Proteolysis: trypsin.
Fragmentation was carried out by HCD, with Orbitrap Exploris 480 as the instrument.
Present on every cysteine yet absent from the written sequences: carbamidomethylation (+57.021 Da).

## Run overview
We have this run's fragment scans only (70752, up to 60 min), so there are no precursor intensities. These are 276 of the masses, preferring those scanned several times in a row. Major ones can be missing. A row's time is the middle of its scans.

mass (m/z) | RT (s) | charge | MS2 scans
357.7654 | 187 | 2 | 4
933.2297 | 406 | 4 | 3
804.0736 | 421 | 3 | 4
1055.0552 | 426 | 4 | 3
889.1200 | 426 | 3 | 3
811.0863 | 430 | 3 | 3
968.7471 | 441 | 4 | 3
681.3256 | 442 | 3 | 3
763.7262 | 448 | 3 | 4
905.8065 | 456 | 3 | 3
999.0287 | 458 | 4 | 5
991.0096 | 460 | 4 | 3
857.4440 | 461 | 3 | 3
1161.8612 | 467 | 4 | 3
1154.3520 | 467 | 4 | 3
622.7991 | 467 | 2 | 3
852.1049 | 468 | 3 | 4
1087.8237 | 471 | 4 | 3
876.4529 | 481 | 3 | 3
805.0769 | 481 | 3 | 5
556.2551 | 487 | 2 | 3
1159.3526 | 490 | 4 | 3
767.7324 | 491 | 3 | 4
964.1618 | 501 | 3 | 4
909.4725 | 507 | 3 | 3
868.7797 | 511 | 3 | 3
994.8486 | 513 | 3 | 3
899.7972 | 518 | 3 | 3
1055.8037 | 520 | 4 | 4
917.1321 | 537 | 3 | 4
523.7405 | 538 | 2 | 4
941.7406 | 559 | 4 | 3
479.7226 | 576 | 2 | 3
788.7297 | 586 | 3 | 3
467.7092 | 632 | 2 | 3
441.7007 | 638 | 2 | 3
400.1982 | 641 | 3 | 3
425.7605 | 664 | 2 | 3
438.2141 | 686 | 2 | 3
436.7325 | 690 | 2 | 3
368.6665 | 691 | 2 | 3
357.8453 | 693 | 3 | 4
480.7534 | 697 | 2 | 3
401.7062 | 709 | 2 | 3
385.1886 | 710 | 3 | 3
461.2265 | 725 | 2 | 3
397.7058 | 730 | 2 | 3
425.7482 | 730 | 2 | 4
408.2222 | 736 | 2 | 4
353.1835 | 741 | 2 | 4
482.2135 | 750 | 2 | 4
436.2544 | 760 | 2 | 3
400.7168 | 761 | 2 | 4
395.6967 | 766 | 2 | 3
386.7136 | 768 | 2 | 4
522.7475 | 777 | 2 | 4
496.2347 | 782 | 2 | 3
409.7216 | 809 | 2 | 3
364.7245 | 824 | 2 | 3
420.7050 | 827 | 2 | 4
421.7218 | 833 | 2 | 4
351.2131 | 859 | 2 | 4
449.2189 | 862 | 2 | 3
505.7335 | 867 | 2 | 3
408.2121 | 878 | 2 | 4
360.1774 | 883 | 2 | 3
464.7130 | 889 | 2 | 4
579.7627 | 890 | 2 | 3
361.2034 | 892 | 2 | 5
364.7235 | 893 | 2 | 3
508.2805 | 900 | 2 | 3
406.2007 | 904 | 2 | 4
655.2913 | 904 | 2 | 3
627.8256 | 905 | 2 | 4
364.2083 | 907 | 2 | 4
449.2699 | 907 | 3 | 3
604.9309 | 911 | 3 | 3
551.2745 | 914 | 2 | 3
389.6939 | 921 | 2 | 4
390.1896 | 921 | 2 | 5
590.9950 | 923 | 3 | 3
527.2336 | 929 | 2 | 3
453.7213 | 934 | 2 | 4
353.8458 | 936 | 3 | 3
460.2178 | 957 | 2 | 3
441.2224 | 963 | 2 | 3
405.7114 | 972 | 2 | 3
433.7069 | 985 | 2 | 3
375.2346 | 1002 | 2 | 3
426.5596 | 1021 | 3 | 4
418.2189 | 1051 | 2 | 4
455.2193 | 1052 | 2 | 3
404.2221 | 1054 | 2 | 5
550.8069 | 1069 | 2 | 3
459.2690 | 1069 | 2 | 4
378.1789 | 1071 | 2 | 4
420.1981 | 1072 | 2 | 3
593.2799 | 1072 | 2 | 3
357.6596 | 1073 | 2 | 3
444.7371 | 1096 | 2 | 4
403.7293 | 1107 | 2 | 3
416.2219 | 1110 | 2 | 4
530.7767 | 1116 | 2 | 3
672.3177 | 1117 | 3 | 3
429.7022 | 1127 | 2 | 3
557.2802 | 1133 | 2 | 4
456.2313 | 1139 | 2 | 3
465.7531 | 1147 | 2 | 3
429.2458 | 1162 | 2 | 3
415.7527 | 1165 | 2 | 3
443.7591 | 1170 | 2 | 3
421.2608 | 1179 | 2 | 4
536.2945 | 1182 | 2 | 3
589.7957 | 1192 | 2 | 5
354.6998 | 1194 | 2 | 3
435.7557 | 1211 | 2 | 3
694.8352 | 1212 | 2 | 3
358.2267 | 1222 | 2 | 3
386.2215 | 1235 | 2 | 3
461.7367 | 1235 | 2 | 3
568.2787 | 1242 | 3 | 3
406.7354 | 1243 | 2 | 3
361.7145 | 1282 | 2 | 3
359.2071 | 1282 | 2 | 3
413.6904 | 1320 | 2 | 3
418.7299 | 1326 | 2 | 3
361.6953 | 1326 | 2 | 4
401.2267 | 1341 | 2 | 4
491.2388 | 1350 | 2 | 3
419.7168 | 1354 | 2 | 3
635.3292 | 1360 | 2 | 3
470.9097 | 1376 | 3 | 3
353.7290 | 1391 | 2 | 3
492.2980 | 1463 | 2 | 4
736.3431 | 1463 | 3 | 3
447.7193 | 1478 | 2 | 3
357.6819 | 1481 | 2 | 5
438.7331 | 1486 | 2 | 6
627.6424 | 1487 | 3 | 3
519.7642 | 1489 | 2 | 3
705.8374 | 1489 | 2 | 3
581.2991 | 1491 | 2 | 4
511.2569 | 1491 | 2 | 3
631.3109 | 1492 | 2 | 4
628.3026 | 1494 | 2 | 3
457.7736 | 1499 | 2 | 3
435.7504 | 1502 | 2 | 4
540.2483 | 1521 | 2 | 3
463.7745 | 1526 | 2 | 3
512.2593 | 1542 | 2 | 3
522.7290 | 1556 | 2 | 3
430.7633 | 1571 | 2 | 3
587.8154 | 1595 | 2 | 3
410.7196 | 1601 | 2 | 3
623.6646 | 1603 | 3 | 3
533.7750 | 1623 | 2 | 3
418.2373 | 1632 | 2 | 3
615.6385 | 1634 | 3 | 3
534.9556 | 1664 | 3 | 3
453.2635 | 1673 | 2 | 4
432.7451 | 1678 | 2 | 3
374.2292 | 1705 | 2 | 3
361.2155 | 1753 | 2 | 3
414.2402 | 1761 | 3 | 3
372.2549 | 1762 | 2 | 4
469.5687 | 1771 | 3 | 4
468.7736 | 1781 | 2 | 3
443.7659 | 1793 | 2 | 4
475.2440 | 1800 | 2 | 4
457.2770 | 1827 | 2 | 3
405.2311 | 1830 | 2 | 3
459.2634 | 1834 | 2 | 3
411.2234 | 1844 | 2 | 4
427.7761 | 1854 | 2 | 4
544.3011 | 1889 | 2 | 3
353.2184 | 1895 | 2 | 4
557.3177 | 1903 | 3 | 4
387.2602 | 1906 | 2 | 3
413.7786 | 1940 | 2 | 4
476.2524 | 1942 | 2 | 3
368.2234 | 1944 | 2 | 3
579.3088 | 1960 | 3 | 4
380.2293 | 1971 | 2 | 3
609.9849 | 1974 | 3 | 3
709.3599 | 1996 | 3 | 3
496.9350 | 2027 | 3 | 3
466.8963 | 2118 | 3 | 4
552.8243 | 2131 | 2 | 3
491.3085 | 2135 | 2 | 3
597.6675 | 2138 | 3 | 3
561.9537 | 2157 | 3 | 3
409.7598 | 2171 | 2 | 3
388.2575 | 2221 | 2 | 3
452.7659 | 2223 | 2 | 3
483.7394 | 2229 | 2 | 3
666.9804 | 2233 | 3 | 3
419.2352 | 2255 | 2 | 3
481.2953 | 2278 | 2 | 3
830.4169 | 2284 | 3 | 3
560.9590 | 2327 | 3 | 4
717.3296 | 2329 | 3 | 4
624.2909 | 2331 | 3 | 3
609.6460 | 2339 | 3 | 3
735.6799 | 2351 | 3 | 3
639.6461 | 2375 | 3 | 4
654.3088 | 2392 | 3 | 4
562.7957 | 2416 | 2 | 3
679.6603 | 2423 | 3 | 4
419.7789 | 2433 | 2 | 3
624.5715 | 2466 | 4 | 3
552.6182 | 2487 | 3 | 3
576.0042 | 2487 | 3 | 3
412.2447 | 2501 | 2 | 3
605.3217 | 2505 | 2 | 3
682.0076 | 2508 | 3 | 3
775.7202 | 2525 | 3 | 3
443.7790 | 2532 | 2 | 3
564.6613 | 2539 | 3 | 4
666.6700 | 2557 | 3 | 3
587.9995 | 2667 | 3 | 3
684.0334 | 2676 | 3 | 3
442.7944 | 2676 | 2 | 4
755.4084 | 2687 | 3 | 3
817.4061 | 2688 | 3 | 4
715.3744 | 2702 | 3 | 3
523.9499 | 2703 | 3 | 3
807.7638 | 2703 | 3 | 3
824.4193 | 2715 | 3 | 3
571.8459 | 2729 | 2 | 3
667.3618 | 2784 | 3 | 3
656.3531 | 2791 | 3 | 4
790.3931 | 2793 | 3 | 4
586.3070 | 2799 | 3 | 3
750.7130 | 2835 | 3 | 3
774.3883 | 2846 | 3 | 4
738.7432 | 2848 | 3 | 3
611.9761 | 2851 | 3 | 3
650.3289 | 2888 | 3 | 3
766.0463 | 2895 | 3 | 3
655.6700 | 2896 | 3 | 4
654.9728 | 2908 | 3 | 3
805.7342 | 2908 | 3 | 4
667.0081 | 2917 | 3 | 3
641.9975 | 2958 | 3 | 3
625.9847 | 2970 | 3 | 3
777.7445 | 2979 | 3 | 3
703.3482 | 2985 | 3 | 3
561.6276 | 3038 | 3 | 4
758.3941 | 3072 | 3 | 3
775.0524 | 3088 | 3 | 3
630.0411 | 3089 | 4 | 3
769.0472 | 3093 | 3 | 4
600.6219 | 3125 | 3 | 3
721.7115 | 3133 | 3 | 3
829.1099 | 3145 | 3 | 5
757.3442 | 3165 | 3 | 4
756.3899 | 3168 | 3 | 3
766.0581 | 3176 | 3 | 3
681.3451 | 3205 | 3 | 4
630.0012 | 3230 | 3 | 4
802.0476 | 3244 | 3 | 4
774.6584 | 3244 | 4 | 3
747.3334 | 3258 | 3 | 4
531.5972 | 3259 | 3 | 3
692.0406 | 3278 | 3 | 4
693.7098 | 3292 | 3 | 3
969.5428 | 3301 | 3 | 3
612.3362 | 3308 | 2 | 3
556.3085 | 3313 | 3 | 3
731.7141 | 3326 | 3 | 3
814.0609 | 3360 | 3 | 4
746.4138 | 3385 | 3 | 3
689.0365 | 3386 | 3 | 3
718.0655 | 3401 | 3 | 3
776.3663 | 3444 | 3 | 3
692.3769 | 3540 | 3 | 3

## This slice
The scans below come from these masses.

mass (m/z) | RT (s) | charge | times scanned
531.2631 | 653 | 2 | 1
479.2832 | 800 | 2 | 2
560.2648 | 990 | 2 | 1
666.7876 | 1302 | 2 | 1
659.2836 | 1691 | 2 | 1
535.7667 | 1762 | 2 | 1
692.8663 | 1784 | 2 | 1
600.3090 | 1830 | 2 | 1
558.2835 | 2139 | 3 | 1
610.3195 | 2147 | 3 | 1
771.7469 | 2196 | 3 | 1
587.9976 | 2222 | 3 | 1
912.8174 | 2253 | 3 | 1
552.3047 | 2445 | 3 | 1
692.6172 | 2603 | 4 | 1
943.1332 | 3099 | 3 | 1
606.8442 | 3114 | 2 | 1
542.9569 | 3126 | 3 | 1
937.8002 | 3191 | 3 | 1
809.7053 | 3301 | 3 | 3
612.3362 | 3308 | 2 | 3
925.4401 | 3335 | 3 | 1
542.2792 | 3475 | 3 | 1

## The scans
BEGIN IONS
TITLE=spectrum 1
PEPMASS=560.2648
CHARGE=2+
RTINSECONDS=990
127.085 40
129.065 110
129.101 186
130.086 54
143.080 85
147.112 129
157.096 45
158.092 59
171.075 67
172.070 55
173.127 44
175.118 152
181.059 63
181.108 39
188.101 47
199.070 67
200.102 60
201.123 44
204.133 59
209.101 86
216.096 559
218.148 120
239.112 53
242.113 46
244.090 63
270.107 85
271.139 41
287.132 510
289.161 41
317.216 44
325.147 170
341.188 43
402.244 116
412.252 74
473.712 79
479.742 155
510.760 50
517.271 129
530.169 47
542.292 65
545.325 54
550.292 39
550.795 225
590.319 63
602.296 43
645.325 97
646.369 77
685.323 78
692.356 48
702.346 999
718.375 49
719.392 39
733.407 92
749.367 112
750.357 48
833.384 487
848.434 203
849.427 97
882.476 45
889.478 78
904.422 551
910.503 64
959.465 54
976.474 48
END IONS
Peak identities: 175.118 (y_1), 289.161 (y_2), 402.244 (y_3), 517.271 (y_4), 645.325 (y_5), 702.346 (y_6), 833.384 (y_7), 904.422 (y_8), 216.096 (b_2), 287.132 (b_3), 158.092 (y_1-NH3), 685.323 (y_6-NH3), 199.070 (b_2-NH3), 270.107 (b_3-NH3), 188.101 (a_2), 244.090 (QD internal)
Candidate sequences:
1) TNAMGQDLNR, almost certain, 99%

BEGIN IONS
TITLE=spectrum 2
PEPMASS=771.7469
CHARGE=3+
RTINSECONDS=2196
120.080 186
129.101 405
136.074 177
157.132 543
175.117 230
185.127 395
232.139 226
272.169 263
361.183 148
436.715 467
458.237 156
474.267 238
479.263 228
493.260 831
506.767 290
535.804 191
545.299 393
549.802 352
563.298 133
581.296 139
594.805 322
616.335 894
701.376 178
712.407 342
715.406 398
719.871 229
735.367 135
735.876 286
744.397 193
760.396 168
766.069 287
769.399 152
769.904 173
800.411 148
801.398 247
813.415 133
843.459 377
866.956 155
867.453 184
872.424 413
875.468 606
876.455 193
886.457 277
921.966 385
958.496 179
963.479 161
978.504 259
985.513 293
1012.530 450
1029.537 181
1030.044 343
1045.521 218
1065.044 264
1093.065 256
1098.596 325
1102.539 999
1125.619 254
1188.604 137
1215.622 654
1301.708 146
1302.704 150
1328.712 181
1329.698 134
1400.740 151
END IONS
Peak identities: 175.117 (y_1), 272.169 (y_2), 712.407 (y_6), 875.468 (y_7), 1012.530 (y_8), 506.767 (y_8++), 1125.619 (y_9), 563.298 (y_9++), 1400.740 (y_12), 769.399 (y_13++), 886.457 (y_15++), 921.966 (y_16++), 978.504 (y_17++), 1093.065 (y_20++), 1188.604 (b_12), 594.805 (b_12++), 1301.708 (b_13), 719.871 (b_14++), 801.398 (b_15++), 120.080 (b_3-H2O++), 963.479 (b_18-NH3++), 766.069 (precursor-NH3+++), 136.074 (immonium Y), 769.904 (y_13++ isotope), 1302.704 (b_13 isotope)
Candidate sequences:
1) KGATLAFSHGFAIHYNQVVPR, almost certain, 99%

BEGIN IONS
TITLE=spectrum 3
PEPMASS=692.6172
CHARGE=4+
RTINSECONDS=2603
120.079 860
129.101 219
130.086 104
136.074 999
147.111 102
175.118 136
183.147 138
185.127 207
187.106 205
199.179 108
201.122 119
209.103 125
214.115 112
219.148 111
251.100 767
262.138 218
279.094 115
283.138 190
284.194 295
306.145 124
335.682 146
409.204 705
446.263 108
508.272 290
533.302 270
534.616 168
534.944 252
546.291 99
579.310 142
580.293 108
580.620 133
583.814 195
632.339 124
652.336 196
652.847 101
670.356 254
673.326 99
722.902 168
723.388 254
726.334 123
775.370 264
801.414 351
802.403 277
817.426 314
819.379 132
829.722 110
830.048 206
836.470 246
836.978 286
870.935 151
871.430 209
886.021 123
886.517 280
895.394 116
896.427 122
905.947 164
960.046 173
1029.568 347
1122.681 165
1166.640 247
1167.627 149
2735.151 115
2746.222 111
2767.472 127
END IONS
Peak identities: 175.118 (y_1), 533.302 (y_5), 801.414 (y_15++), 534.616 (y_15+++), 580.293 (y_16+++), 670.356 (b_6), 335.682 (b_6++), 817.426 (b_7), 1029.568 (b_9), 1166.640 (b_10), 583.814 (b_10++), 632.339 (b_11++), 652.336 (b_6-H2O), 120.079 (immonium F)
Candidate sequences:
1) SSERPLFLVHPIEGSTTVFHSLASR, highly likely, 90%

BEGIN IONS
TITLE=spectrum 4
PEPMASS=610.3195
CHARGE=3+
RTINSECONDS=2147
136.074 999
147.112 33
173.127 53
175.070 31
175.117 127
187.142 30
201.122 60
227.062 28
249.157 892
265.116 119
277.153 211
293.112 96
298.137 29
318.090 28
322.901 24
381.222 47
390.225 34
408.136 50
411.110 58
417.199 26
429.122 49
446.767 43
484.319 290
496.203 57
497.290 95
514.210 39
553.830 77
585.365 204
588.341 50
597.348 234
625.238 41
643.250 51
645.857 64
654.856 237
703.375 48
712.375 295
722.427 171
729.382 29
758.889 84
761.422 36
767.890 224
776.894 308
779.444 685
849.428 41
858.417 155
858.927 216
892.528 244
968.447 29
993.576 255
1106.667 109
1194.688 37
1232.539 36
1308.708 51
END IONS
Peak identities: 175.117 (y_1), 484.319 (y_4), 585.365 (y_5), 722.427 (y_6), 779.444 (y_7), 390.225 (y_7++), 892.528 (y_8), 446.767 (y_8++), 993.576 (y_9), 497.290 (y_9++), 1106.667 (y_10), 553.830 (y_10++), 597.348 (y_11++), 1308.708 (y_12), 654.856 (y_12++), 712.375 (y_13++), 776.894 (y_14++), 858.417 (y_15++), 277.153 (b_2), 381.222 (y_7-H2O++), 588.341 (y_11-H2O++), 645.857 (y_12-H2O++), 703.375 (y_13-H2O++), 767.890 (y_14-H2O++), 849.428 (y_15-H2O++), 249.157 (a_2), 173.127 (SL-CO internal), 201.122 (SL internal), 265.116 (YE-CO internal), 293.112 (YE internal), 318.090 (DN[+0.9840]S internal), 408.136 (YED internal), 136.074 (immonium Y)
Candidate sequences:
1) IYEDN[+0.9840]SLTIGHTPLVR, almost certain, 99%

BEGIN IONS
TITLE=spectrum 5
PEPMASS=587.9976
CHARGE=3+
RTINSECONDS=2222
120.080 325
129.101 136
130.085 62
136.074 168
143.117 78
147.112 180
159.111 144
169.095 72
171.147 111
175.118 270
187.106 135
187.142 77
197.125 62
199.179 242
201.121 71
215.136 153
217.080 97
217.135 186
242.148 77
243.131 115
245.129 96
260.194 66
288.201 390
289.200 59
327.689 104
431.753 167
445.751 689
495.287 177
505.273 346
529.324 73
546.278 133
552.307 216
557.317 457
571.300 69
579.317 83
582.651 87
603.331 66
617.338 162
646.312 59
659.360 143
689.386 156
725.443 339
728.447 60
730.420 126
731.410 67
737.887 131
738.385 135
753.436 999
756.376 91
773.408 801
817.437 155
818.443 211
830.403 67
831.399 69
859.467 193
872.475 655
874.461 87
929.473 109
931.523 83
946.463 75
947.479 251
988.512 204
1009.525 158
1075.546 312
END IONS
Peak identities: 175.118 (y_1), 288.201 (y_2), 546.278 (y_4), 659.360 (y_5), 773.408 (y_6), 872.475 (y_7), 1009.525 (y_8), 505.273 (y_8++), 603.331 (y_10++), 201.121 (b_3++), 557.317 (b_5), 327.689 (b_6++), 753.436 (b_7), 445.751 (b_8++), 495.287 (b_9++), 552.307 (b_10++), 737.887 (b_13++), 756.376 (y_6-NH3), 738.385 (y_13-NH3++), 529.324 (a_5), 725.443 (a_7), 197.125 (VP internal), 215.136 (IE-CO internal), 217.135 (LM-CO internal), 243.131 (IE internal), 245.129 (LM internal)
Candidate sequences:
1) RLMGVPVHVNIEEIR, almost certain, 99%

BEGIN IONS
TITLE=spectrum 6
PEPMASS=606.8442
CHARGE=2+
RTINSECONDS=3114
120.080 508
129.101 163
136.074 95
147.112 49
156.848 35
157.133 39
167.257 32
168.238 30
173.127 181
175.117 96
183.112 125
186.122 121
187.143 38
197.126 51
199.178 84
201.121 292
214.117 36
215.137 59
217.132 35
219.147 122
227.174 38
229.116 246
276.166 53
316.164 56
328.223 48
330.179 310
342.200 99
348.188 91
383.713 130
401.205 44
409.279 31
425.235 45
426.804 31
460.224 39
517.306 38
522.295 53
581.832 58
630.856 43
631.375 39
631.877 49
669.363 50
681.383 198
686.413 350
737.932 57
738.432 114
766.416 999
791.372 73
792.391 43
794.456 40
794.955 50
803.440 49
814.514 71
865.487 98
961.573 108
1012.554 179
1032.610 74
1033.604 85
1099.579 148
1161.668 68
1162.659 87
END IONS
Peak identities: 175.117 (y_1), 522.295 (y_4), 669.363 (y_5), 766.416 (y_6), 383.713 (y_6++), 865.487 (y_7), 1012.554 (y_8), 1099.579 (y_9), 201.121 (b_2), 348.188 (b_3), 183.112 (b_2-H2O), 330.179 (b_3-H2O), 173.127 (a_2), 197.126 (VP internal), 316.164 (PFA internal), 120.080 (immonium F), 136.074 (immonium Y)
Candidate sequences:
1) ISFVPFAIYR, almost certain, 99%
Probably mixed in: LDLITVEAFKPILSTR, charge 3, m/z 606.03; its peaks: 229.116 (b_2), 276.166 (y_2), 342.200 (b_3), 686.413 (y_6), 961.573 (y_8), 1032.610 (y_9)

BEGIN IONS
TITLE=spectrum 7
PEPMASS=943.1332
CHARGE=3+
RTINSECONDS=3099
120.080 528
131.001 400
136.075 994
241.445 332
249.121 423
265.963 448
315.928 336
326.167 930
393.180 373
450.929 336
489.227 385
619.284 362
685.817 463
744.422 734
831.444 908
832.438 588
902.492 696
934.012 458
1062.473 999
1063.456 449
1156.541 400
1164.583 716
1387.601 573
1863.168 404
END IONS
Peak identities: 744.422 (y_8), 831.444 (y_9), 902.492 (y_10), 1164.583 (y_12), 619.284 (b_5), 1062.473 (b_9), 685.817 (b_12-NH3++), 326.167 (PID internal), 120.080 (immonium F), 136.075 (immonium Y)
Candidate sequences:
1) RDTVM[+15.9949]IDNTPIDYLDFASPVSGLGSK, about even, 60%

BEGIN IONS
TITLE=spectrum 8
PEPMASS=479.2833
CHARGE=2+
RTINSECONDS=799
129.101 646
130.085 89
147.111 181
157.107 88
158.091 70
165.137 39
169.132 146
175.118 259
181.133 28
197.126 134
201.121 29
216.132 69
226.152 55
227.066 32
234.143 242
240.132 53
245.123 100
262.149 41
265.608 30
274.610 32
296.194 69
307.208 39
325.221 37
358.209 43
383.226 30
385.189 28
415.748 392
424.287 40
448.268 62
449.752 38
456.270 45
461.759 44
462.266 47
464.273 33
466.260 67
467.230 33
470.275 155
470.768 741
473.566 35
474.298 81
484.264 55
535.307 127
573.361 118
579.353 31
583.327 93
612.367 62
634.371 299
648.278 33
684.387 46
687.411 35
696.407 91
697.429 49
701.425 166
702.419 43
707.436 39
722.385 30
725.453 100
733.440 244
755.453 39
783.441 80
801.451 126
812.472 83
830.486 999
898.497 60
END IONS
Peak identities: 175.118 (y_1), 262.149 (y_2), 474.298 (y_4), 573.361 (y_5), 687.411 (y_6), 801.451 (y_7), 385.189 (b_3), 484.264 (b_4), 583.327 (b_5), 696.407 (b_6), 783.441 (b_7), 157.107 (y_1-H2O), 158.091 (y_1-NH3), 245.123 (y_2-NH3), 358.209 (y_3-NH3), 467.230 (b_4-NH3), 470.275 (precursor-H2O++), 470.768 (precursor-NH3++)
Candidate sequences:
1) RNNVVLSR, almost certain, 99%

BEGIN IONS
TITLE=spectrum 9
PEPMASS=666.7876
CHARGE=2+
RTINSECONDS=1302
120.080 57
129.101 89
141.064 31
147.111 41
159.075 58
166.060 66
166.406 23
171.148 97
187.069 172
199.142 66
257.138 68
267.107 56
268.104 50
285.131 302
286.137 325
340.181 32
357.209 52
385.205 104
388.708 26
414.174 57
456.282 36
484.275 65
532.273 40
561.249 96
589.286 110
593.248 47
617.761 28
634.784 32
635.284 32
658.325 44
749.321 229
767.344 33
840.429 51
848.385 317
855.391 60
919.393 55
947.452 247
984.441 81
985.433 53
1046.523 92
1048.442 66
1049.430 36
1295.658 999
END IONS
Peak identities: 147.111 (y_1), 919.393 (y_7), 1048.442 (y_8), 593.248 (y_9++), 285.131 (b_2), 414.174 (b_3), 129.101 (y_1-H2O), 855.391 (y_7-CH4SO), 561.249 (y_9-CH4SO++), 257.138 (a_2), 634.784 (precursor-CH4SO++), 120.080 (immonium F), 635.284 (precursor-CH4SO++ isotope)
Candidate sequences:
1) FHESYNFNM[+15.9949]K, highly likely, 90%

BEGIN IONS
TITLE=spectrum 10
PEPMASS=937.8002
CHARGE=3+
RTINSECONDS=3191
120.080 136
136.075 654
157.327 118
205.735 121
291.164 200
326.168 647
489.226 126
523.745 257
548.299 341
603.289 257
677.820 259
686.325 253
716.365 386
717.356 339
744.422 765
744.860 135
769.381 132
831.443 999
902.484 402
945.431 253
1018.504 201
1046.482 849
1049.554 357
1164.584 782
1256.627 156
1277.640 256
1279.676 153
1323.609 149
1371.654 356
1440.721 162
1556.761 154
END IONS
Peak identities: 291.164 (y_3), 548.299 (y_6), 744.422 (y_8), 831.443 (y_9), 902.484 (y_10), 1049.554 (y_11), 1164.584 (y_12), 1277.640 (y_13), 1440.721 (y_14), 603.289 (b_5), 716.365 (b_6), 945.431 (b_8), 1046.482 (b_9), 523.745 (b_9++), 1256.627 (b_11), 1371.654 (b_12), 686.325 (b_12++), 769.381 (y_15-H2O++), 677.820 (b_12-NH3++), 326.168 (PID internal), 489.226 (PIDY internal), 120.080 (immonium F), 136.075 (immonium Y)
Candidate sequences:
1) RDTVMIDNTPIDYLDFASPVSGLGSK, almost certain, 99%

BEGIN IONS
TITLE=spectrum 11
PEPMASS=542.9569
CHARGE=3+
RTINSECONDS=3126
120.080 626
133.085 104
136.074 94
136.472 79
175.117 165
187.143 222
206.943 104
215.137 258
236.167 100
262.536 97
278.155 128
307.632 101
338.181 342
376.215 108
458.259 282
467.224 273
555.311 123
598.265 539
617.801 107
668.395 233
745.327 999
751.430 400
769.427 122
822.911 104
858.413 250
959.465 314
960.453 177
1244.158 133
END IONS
Peak identities: 175.117 (y_1), 338.181 (y_2), 467.224 (y_3), 598.265 (y_4), 745.327 (y_5), 858.413 (y_6), 959.465 (y_7), 458.259 (b_4), 555.311 (b_5), 278.155 (b_5++), 668.395 (b_6), 751.430 (b_7-H2O), 376.215 (b_7-H2O++), 187.143 (LT-CO internal), 215.137 (LT internal), 120.080 (immonium F), 136.074 (immonium Y)
Candidate sequences:
1) DKLTPITIFMEYR, almost certain, 99%

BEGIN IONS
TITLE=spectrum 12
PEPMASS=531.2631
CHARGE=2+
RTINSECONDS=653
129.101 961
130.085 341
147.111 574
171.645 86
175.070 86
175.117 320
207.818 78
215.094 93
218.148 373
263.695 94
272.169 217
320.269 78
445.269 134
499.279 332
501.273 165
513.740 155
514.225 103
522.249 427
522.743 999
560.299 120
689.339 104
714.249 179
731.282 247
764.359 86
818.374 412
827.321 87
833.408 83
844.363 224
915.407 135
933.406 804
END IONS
Peak identities: 147.111 (y_1), 218.148 (y_2), 445.269 (y_4), 560.299 (y_5), 689.339 (y_6), 818.374 (y_7), 933.406 (y_8), 731.282 (b_6), 844.363 (b_7), 915.407 (b_8), 129.101 (y_1-H2O), 130.085 (y_1-NH3), 714.249 (b_6-NH3), 827.321 (b_7-NH3), 522.249 (precursor-H2O++), 522.743 (precursor-NH3++)
Candidate sequences:
1) KDEEDNLAK, highly likely, 90%

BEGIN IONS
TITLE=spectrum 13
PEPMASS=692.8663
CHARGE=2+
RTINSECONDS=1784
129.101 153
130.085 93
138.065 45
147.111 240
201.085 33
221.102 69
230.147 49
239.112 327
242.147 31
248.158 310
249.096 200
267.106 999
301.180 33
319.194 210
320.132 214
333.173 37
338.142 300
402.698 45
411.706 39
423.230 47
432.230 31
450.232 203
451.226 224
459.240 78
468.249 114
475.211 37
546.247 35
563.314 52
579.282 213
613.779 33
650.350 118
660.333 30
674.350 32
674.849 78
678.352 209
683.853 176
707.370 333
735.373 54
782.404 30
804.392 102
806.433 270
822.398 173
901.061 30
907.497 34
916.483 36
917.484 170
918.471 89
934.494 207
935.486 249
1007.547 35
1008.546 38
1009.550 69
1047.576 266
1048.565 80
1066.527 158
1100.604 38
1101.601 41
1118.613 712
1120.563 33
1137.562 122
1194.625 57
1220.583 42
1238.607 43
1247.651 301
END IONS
Peak identities: 147.111 (y_1), 248.158 (y_2), 319.194 (y_3), 450.232 (y_4), 563.314 (y_5), 650.350 (y_6), 707.370 (y_7), 806.433 (y_8), 934.494 (y_9), 1047.576 (y_10), 1118.613 (y_11), 1247.651 (y_12), 267.106 (b_2), 338.142 (b_3), 451.226 (b_4), 579.282 (b_5), 678.352 (b_6), 735.373 (b_7), 822.398 (b_8), 411.706 (b_8++), 935.486 (b_9), 468.249 (b_9++), 1066.527 (b_10), 1137.562 (b_11), 1238.607 (b_12), 129.101 (y_1-H2O), 130.085 (y_1-NH3), 230.147 (y_2-H2O), 301.180 (y_3-H2O), 916.483 (y_9-H2O), 1100.604 (y_11-H2O), 249.096 (b_2-H2O), 320.132 (b_3-H2O), 804.392 (b_8-H2O), 402.698 (b_8-H2O++), 917.484 (b_9-H2O), 459.240 (b_9-H2O++), 239.112 (a_2), 423.230 (a_4), 907.497 (a_9), 683.853 (precursor-H2O++), 201.085 (EA internal), 242.147 (LQ internal), 1101.601 (y_11-H2O isotope)
Candidate sequences:
1) HEALQVGSIMATK, almost certain, 99%

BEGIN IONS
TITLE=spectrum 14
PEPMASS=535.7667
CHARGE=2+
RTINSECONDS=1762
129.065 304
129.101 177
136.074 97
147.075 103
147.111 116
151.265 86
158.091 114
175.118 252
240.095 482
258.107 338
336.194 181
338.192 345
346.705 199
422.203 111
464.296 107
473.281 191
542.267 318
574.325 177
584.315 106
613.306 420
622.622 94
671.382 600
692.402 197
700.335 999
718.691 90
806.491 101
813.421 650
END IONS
Peak identities: 175.118 (y_1), 542.267 (y_4), 613.306 (y_5), 700.335 (y_6), 813.421 (y_7), 258.107 (b_2), 158.091 (y_1-NH3), 240.095 (b_2-H2O), 129.065 (AG internal), 136.074 (immonium Y)
Candidate sequences:
1) EQISAGYFR, almost certain, 99%

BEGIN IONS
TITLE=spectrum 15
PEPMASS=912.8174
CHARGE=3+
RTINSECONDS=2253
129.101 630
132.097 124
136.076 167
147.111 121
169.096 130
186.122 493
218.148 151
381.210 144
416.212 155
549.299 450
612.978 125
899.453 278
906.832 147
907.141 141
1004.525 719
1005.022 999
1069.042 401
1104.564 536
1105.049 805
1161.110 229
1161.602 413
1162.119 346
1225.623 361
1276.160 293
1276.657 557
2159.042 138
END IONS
Peak identities: 147.111 (y_1), 218.148 (y_2), 381.210 (y_3), 549.299 (y_5), 899.453 (y_16++), 1004.525 (y_18++), 1069.042 (y_19++), 1104.564 (y_20++), 1161.110 (y_21++), 1225.623 (y_22++), 1276.160 (y_23++), 186.122 (b_2), 416.212 (b_4), 129.101 (y_1-H2O), 169.096 (b_2-NH3), 907.141 (precursor-NH3+++), 136.076 (immonium Y), 1005.022 (y_18++ isotope), 1161.602 (y_21++ isotope), 1276.657 (y_23++ isotope)
Candidate sequences:
1) GKTELAEPIAIRPTSETVMYPAYAK, highly likely, 90%

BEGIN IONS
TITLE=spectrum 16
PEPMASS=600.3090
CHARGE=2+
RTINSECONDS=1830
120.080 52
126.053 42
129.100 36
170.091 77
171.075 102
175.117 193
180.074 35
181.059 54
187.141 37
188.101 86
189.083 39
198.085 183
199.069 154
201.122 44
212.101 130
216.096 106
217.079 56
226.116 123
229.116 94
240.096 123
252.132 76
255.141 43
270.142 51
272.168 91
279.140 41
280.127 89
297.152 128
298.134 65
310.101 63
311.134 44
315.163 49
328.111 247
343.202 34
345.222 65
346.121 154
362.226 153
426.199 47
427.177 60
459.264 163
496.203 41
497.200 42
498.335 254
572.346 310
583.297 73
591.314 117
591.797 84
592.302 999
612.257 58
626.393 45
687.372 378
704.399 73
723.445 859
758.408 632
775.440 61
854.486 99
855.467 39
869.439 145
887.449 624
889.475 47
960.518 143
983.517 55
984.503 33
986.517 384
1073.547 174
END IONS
Peak identities: 175.117 (y_1), 272.168 (y_2), 343.202 (y_3), 591.314 (y_5), 704.399 (y_6), 775.440 (y_7), 889.475 (y_8), 960.518 (y_9), 240.096 (b_2), 311.134 (b_3), 496.203 (b_5), 255.141 (y_2-NH3), 687.372 (y_6-NH3), 758.408 (y_7-NH3), 212.101 (a_2), 591.797 (precursor-NH3++), 120.080 (immonium F)
Candidate sequences:
1) QE[-18.0106]ANALTFAPR, highly likely, 90%

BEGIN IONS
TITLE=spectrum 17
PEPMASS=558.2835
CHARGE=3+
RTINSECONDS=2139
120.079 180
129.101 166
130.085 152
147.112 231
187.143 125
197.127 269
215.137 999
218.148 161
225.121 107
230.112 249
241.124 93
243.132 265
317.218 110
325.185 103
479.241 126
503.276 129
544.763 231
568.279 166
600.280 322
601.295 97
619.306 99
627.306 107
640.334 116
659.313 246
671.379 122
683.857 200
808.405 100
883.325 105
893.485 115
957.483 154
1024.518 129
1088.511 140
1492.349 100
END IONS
Peak identities: 147.112 (y_1), 218.148 (y_2), 317.218 (y_3), 503.276 (y_5), 640.334 (y_6), 957.483 (y_9), 479.241 (y_9++), 1088.511 (y_10), 544.763 (y_10++), 659.313 (y_12++), 243.132 (b_2), 129.101 (y_1-H2O), 130.085 (y_1-NH3), 1024.518 (y_10-CH4SO), 600.280 (y_11-NH3++), 225.121 (b_2-H2O), 215.137 (a_2), 230.112 (TQ internal)
Candidate sequences:
1) ELLTQMGM[+15.9949]LHADVAK, almost certain, 99%

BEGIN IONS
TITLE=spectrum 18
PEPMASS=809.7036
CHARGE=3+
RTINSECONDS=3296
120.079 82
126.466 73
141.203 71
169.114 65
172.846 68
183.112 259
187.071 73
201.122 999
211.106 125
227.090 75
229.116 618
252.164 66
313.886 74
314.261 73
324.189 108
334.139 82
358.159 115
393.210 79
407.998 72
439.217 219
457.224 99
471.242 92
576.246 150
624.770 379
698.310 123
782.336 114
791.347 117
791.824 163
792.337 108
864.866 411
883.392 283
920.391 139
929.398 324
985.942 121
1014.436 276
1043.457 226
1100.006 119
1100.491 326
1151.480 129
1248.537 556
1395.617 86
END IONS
Peak identities: nothing assigned
Candidate sequences: none found

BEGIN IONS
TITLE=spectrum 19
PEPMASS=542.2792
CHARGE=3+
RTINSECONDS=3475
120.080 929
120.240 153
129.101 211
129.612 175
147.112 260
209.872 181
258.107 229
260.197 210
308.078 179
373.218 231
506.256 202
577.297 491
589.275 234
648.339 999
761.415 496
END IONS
Peak identities: 147.112 (y_1), 260.197 (y_2), 506.256 (y_4), 577.297 (y_5), 648.339 (y_6), 761.415 (y_7), 589.275 (b_6), 129.101 (a_2), 258.107 (AAD internal), 120.080 (immonium F)
Candidate sequences:
1) VGPFGMFQIAADMLK, almost certain, 99%

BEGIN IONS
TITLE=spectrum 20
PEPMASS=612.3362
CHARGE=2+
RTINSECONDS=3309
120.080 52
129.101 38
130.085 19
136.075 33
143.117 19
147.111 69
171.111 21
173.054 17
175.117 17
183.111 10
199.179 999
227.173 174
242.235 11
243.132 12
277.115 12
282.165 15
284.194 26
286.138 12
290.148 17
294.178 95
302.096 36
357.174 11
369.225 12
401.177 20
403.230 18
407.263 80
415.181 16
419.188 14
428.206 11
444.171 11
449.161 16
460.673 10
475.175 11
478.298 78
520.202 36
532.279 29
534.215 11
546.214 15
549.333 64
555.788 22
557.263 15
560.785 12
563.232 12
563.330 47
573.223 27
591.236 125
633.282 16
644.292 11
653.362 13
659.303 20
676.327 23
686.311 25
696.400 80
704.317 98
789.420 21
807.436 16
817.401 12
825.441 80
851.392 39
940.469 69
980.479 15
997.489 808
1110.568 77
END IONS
Peak identities: 147.111 (y_1), 294.178 (y_2), 407.263 (y_3), 478.298 (y_4), 549.333 (y_5), 696.400 (y_6), 825.441 (y_7), 940.469 (y_8), 997.489 (y_9), 1110.568 (y_10), 555.788 (y_10++), 227.173 (b_2), 284.194 (b_3), 817.401 (b_8), 129.101 (y_1-H2O), 130.085 (y_1-NH3), 807.436 (y_7-H2O), 199.179 (a_2), 143.117 (IG-CO internal), 171.111 (IG internal), 173.054 (GD internal), 277.115 (EF internal), 286.138 (IGD internal), 290.148 (FAA internal), 302.096 (GDE internal), 403.230 (FAAL internal), 415.181 (IGDE internal), 419.188 (EFAA internal), 449.161 (GDEF internal), 120.080 (immonium F)
Candidate sequences:
1) LIGDEFAALFK, almost certain, 99%

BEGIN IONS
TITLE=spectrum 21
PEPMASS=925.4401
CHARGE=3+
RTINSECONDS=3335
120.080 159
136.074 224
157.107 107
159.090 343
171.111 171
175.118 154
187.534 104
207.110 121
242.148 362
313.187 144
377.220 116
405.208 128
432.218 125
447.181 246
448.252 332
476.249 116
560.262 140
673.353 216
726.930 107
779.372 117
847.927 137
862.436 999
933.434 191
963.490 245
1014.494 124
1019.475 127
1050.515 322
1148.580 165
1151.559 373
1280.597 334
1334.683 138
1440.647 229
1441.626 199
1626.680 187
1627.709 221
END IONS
Peak identities: 175.118 (y_1), 862.436 (y_7), 963.490 (y_8), 1050.515 (y_9), 1151.559 (y_10), 1280.597 (y_11), 1440.647 (y_12), 1626.680 (y_13), 171.111 (b_2), 242.148 (b_3), 405.208 (b_4), 476.249 (b_5), 1148.580 (b_11), 1334.683 (b_12), 157.107 (y_1-H2O), 448.252 (a_5), 447.181 (PYAD internal), 673.353 (PYADLI internal), 136.074 (immonium Y), 159.090 (immonium W)
Candidate sequences:
1) GLAYAPYADLIWCETSTPNLEYAR, almost certain, 99%

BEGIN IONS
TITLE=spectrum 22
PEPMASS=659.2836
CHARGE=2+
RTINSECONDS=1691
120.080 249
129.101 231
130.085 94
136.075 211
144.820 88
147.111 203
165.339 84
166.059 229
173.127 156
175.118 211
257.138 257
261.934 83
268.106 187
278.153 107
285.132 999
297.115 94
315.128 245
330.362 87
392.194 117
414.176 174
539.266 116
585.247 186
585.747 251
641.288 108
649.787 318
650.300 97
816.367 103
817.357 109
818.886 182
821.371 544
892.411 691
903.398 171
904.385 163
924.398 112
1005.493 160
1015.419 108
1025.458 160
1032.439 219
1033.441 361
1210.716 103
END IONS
Relative to scan 9, this peptide measures about 15.01 Da lighter. The peaks in common include scan 9's b_2, b_3 and y_1. Shifted by that mass, divided by the ion's charge: that scan's y_7 to 904.385, y_8 to 1033.441, y_9++ to 585.747.
Peak identities: 147.111 (y_1), 278.153 (y_2), 392.194 (y_3), 539.266 (y_4), 817.357 (y_6), 904.385 (y_7), 1033.441 (y_8), 585.747 (y_9++), 285.132 (b_2), 414.176 (b_3), 129.101 (y_1-H2O), 130.085 (y_1-NH3), 1015.419 (y_8-H2O), 257.138 (a_2), 120.080 (immonium F), 136.075 (immonium Y)
Candidate sequences:
1) FHESYN[+0.9840]FNMK, highly likely, 90%

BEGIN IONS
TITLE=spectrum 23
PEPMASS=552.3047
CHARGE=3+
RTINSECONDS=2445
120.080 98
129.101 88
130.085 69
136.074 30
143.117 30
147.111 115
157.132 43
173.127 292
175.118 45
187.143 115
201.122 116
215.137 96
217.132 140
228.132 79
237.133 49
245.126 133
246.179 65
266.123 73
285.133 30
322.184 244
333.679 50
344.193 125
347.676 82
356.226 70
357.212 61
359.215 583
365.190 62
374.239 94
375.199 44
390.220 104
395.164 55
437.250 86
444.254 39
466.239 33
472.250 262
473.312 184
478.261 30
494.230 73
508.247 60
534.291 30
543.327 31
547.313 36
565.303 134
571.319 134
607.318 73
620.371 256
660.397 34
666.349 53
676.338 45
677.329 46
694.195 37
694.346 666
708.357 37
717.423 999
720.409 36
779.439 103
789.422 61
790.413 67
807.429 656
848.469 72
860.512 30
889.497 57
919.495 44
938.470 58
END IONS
Peak identities: nothing assigned
Candidate sequences: none found

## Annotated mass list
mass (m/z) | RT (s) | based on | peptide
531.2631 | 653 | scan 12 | KDEEDNLAK
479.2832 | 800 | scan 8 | RNNVVLSR
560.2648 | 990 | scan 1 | TNAMGQDLNR
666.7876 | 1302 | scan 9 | FHESYNFNM[+15.9949]K
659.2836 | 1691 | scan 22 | FHESYN[+0.9840]FNMK
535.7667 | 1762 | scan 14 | EQISAGYFR
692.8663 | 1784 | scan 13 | HEALQVGSIMATK
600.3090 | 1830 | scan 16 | QE[-18.0106]ANALTFAPR
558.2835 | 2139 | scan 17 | ELLTQMGM[+15.9949]LHADVAK
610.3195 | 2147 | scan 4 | IYEDN[+0.9840]SLTIGHTPLVR
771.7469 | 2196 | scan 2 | KGATLAFSHGFAIHYNQVVPR
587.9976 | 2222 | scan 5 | RLMGVPVHVNIEEIR
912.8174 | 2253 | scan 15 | GKTELAEPIAIRPTSETVMYPAYAK
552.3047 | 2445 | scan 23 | unknown
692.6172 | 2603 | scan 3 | SSERPLFLVHPIEGSTTVFHSLASR
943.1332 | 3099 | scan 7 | RDTVM[+15.9949]IDNTPIDYLDFASPVSGLGSK (uncertain)
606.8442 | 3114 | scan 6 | ISFVPFAIYR
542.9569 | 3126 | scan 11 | DKLTPITIFMEYR
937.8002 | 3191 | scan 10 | RDTVMIDNTPIDYLDFASPVSGLGSK
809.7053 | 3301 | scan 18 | unknown
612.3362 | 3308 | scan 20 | LIGDEFAALFK
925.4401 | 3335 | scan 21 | GLAYAPYADLIWCETSTPNLEYAR
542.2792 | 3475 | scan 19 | VGPFGMFQIAADMLK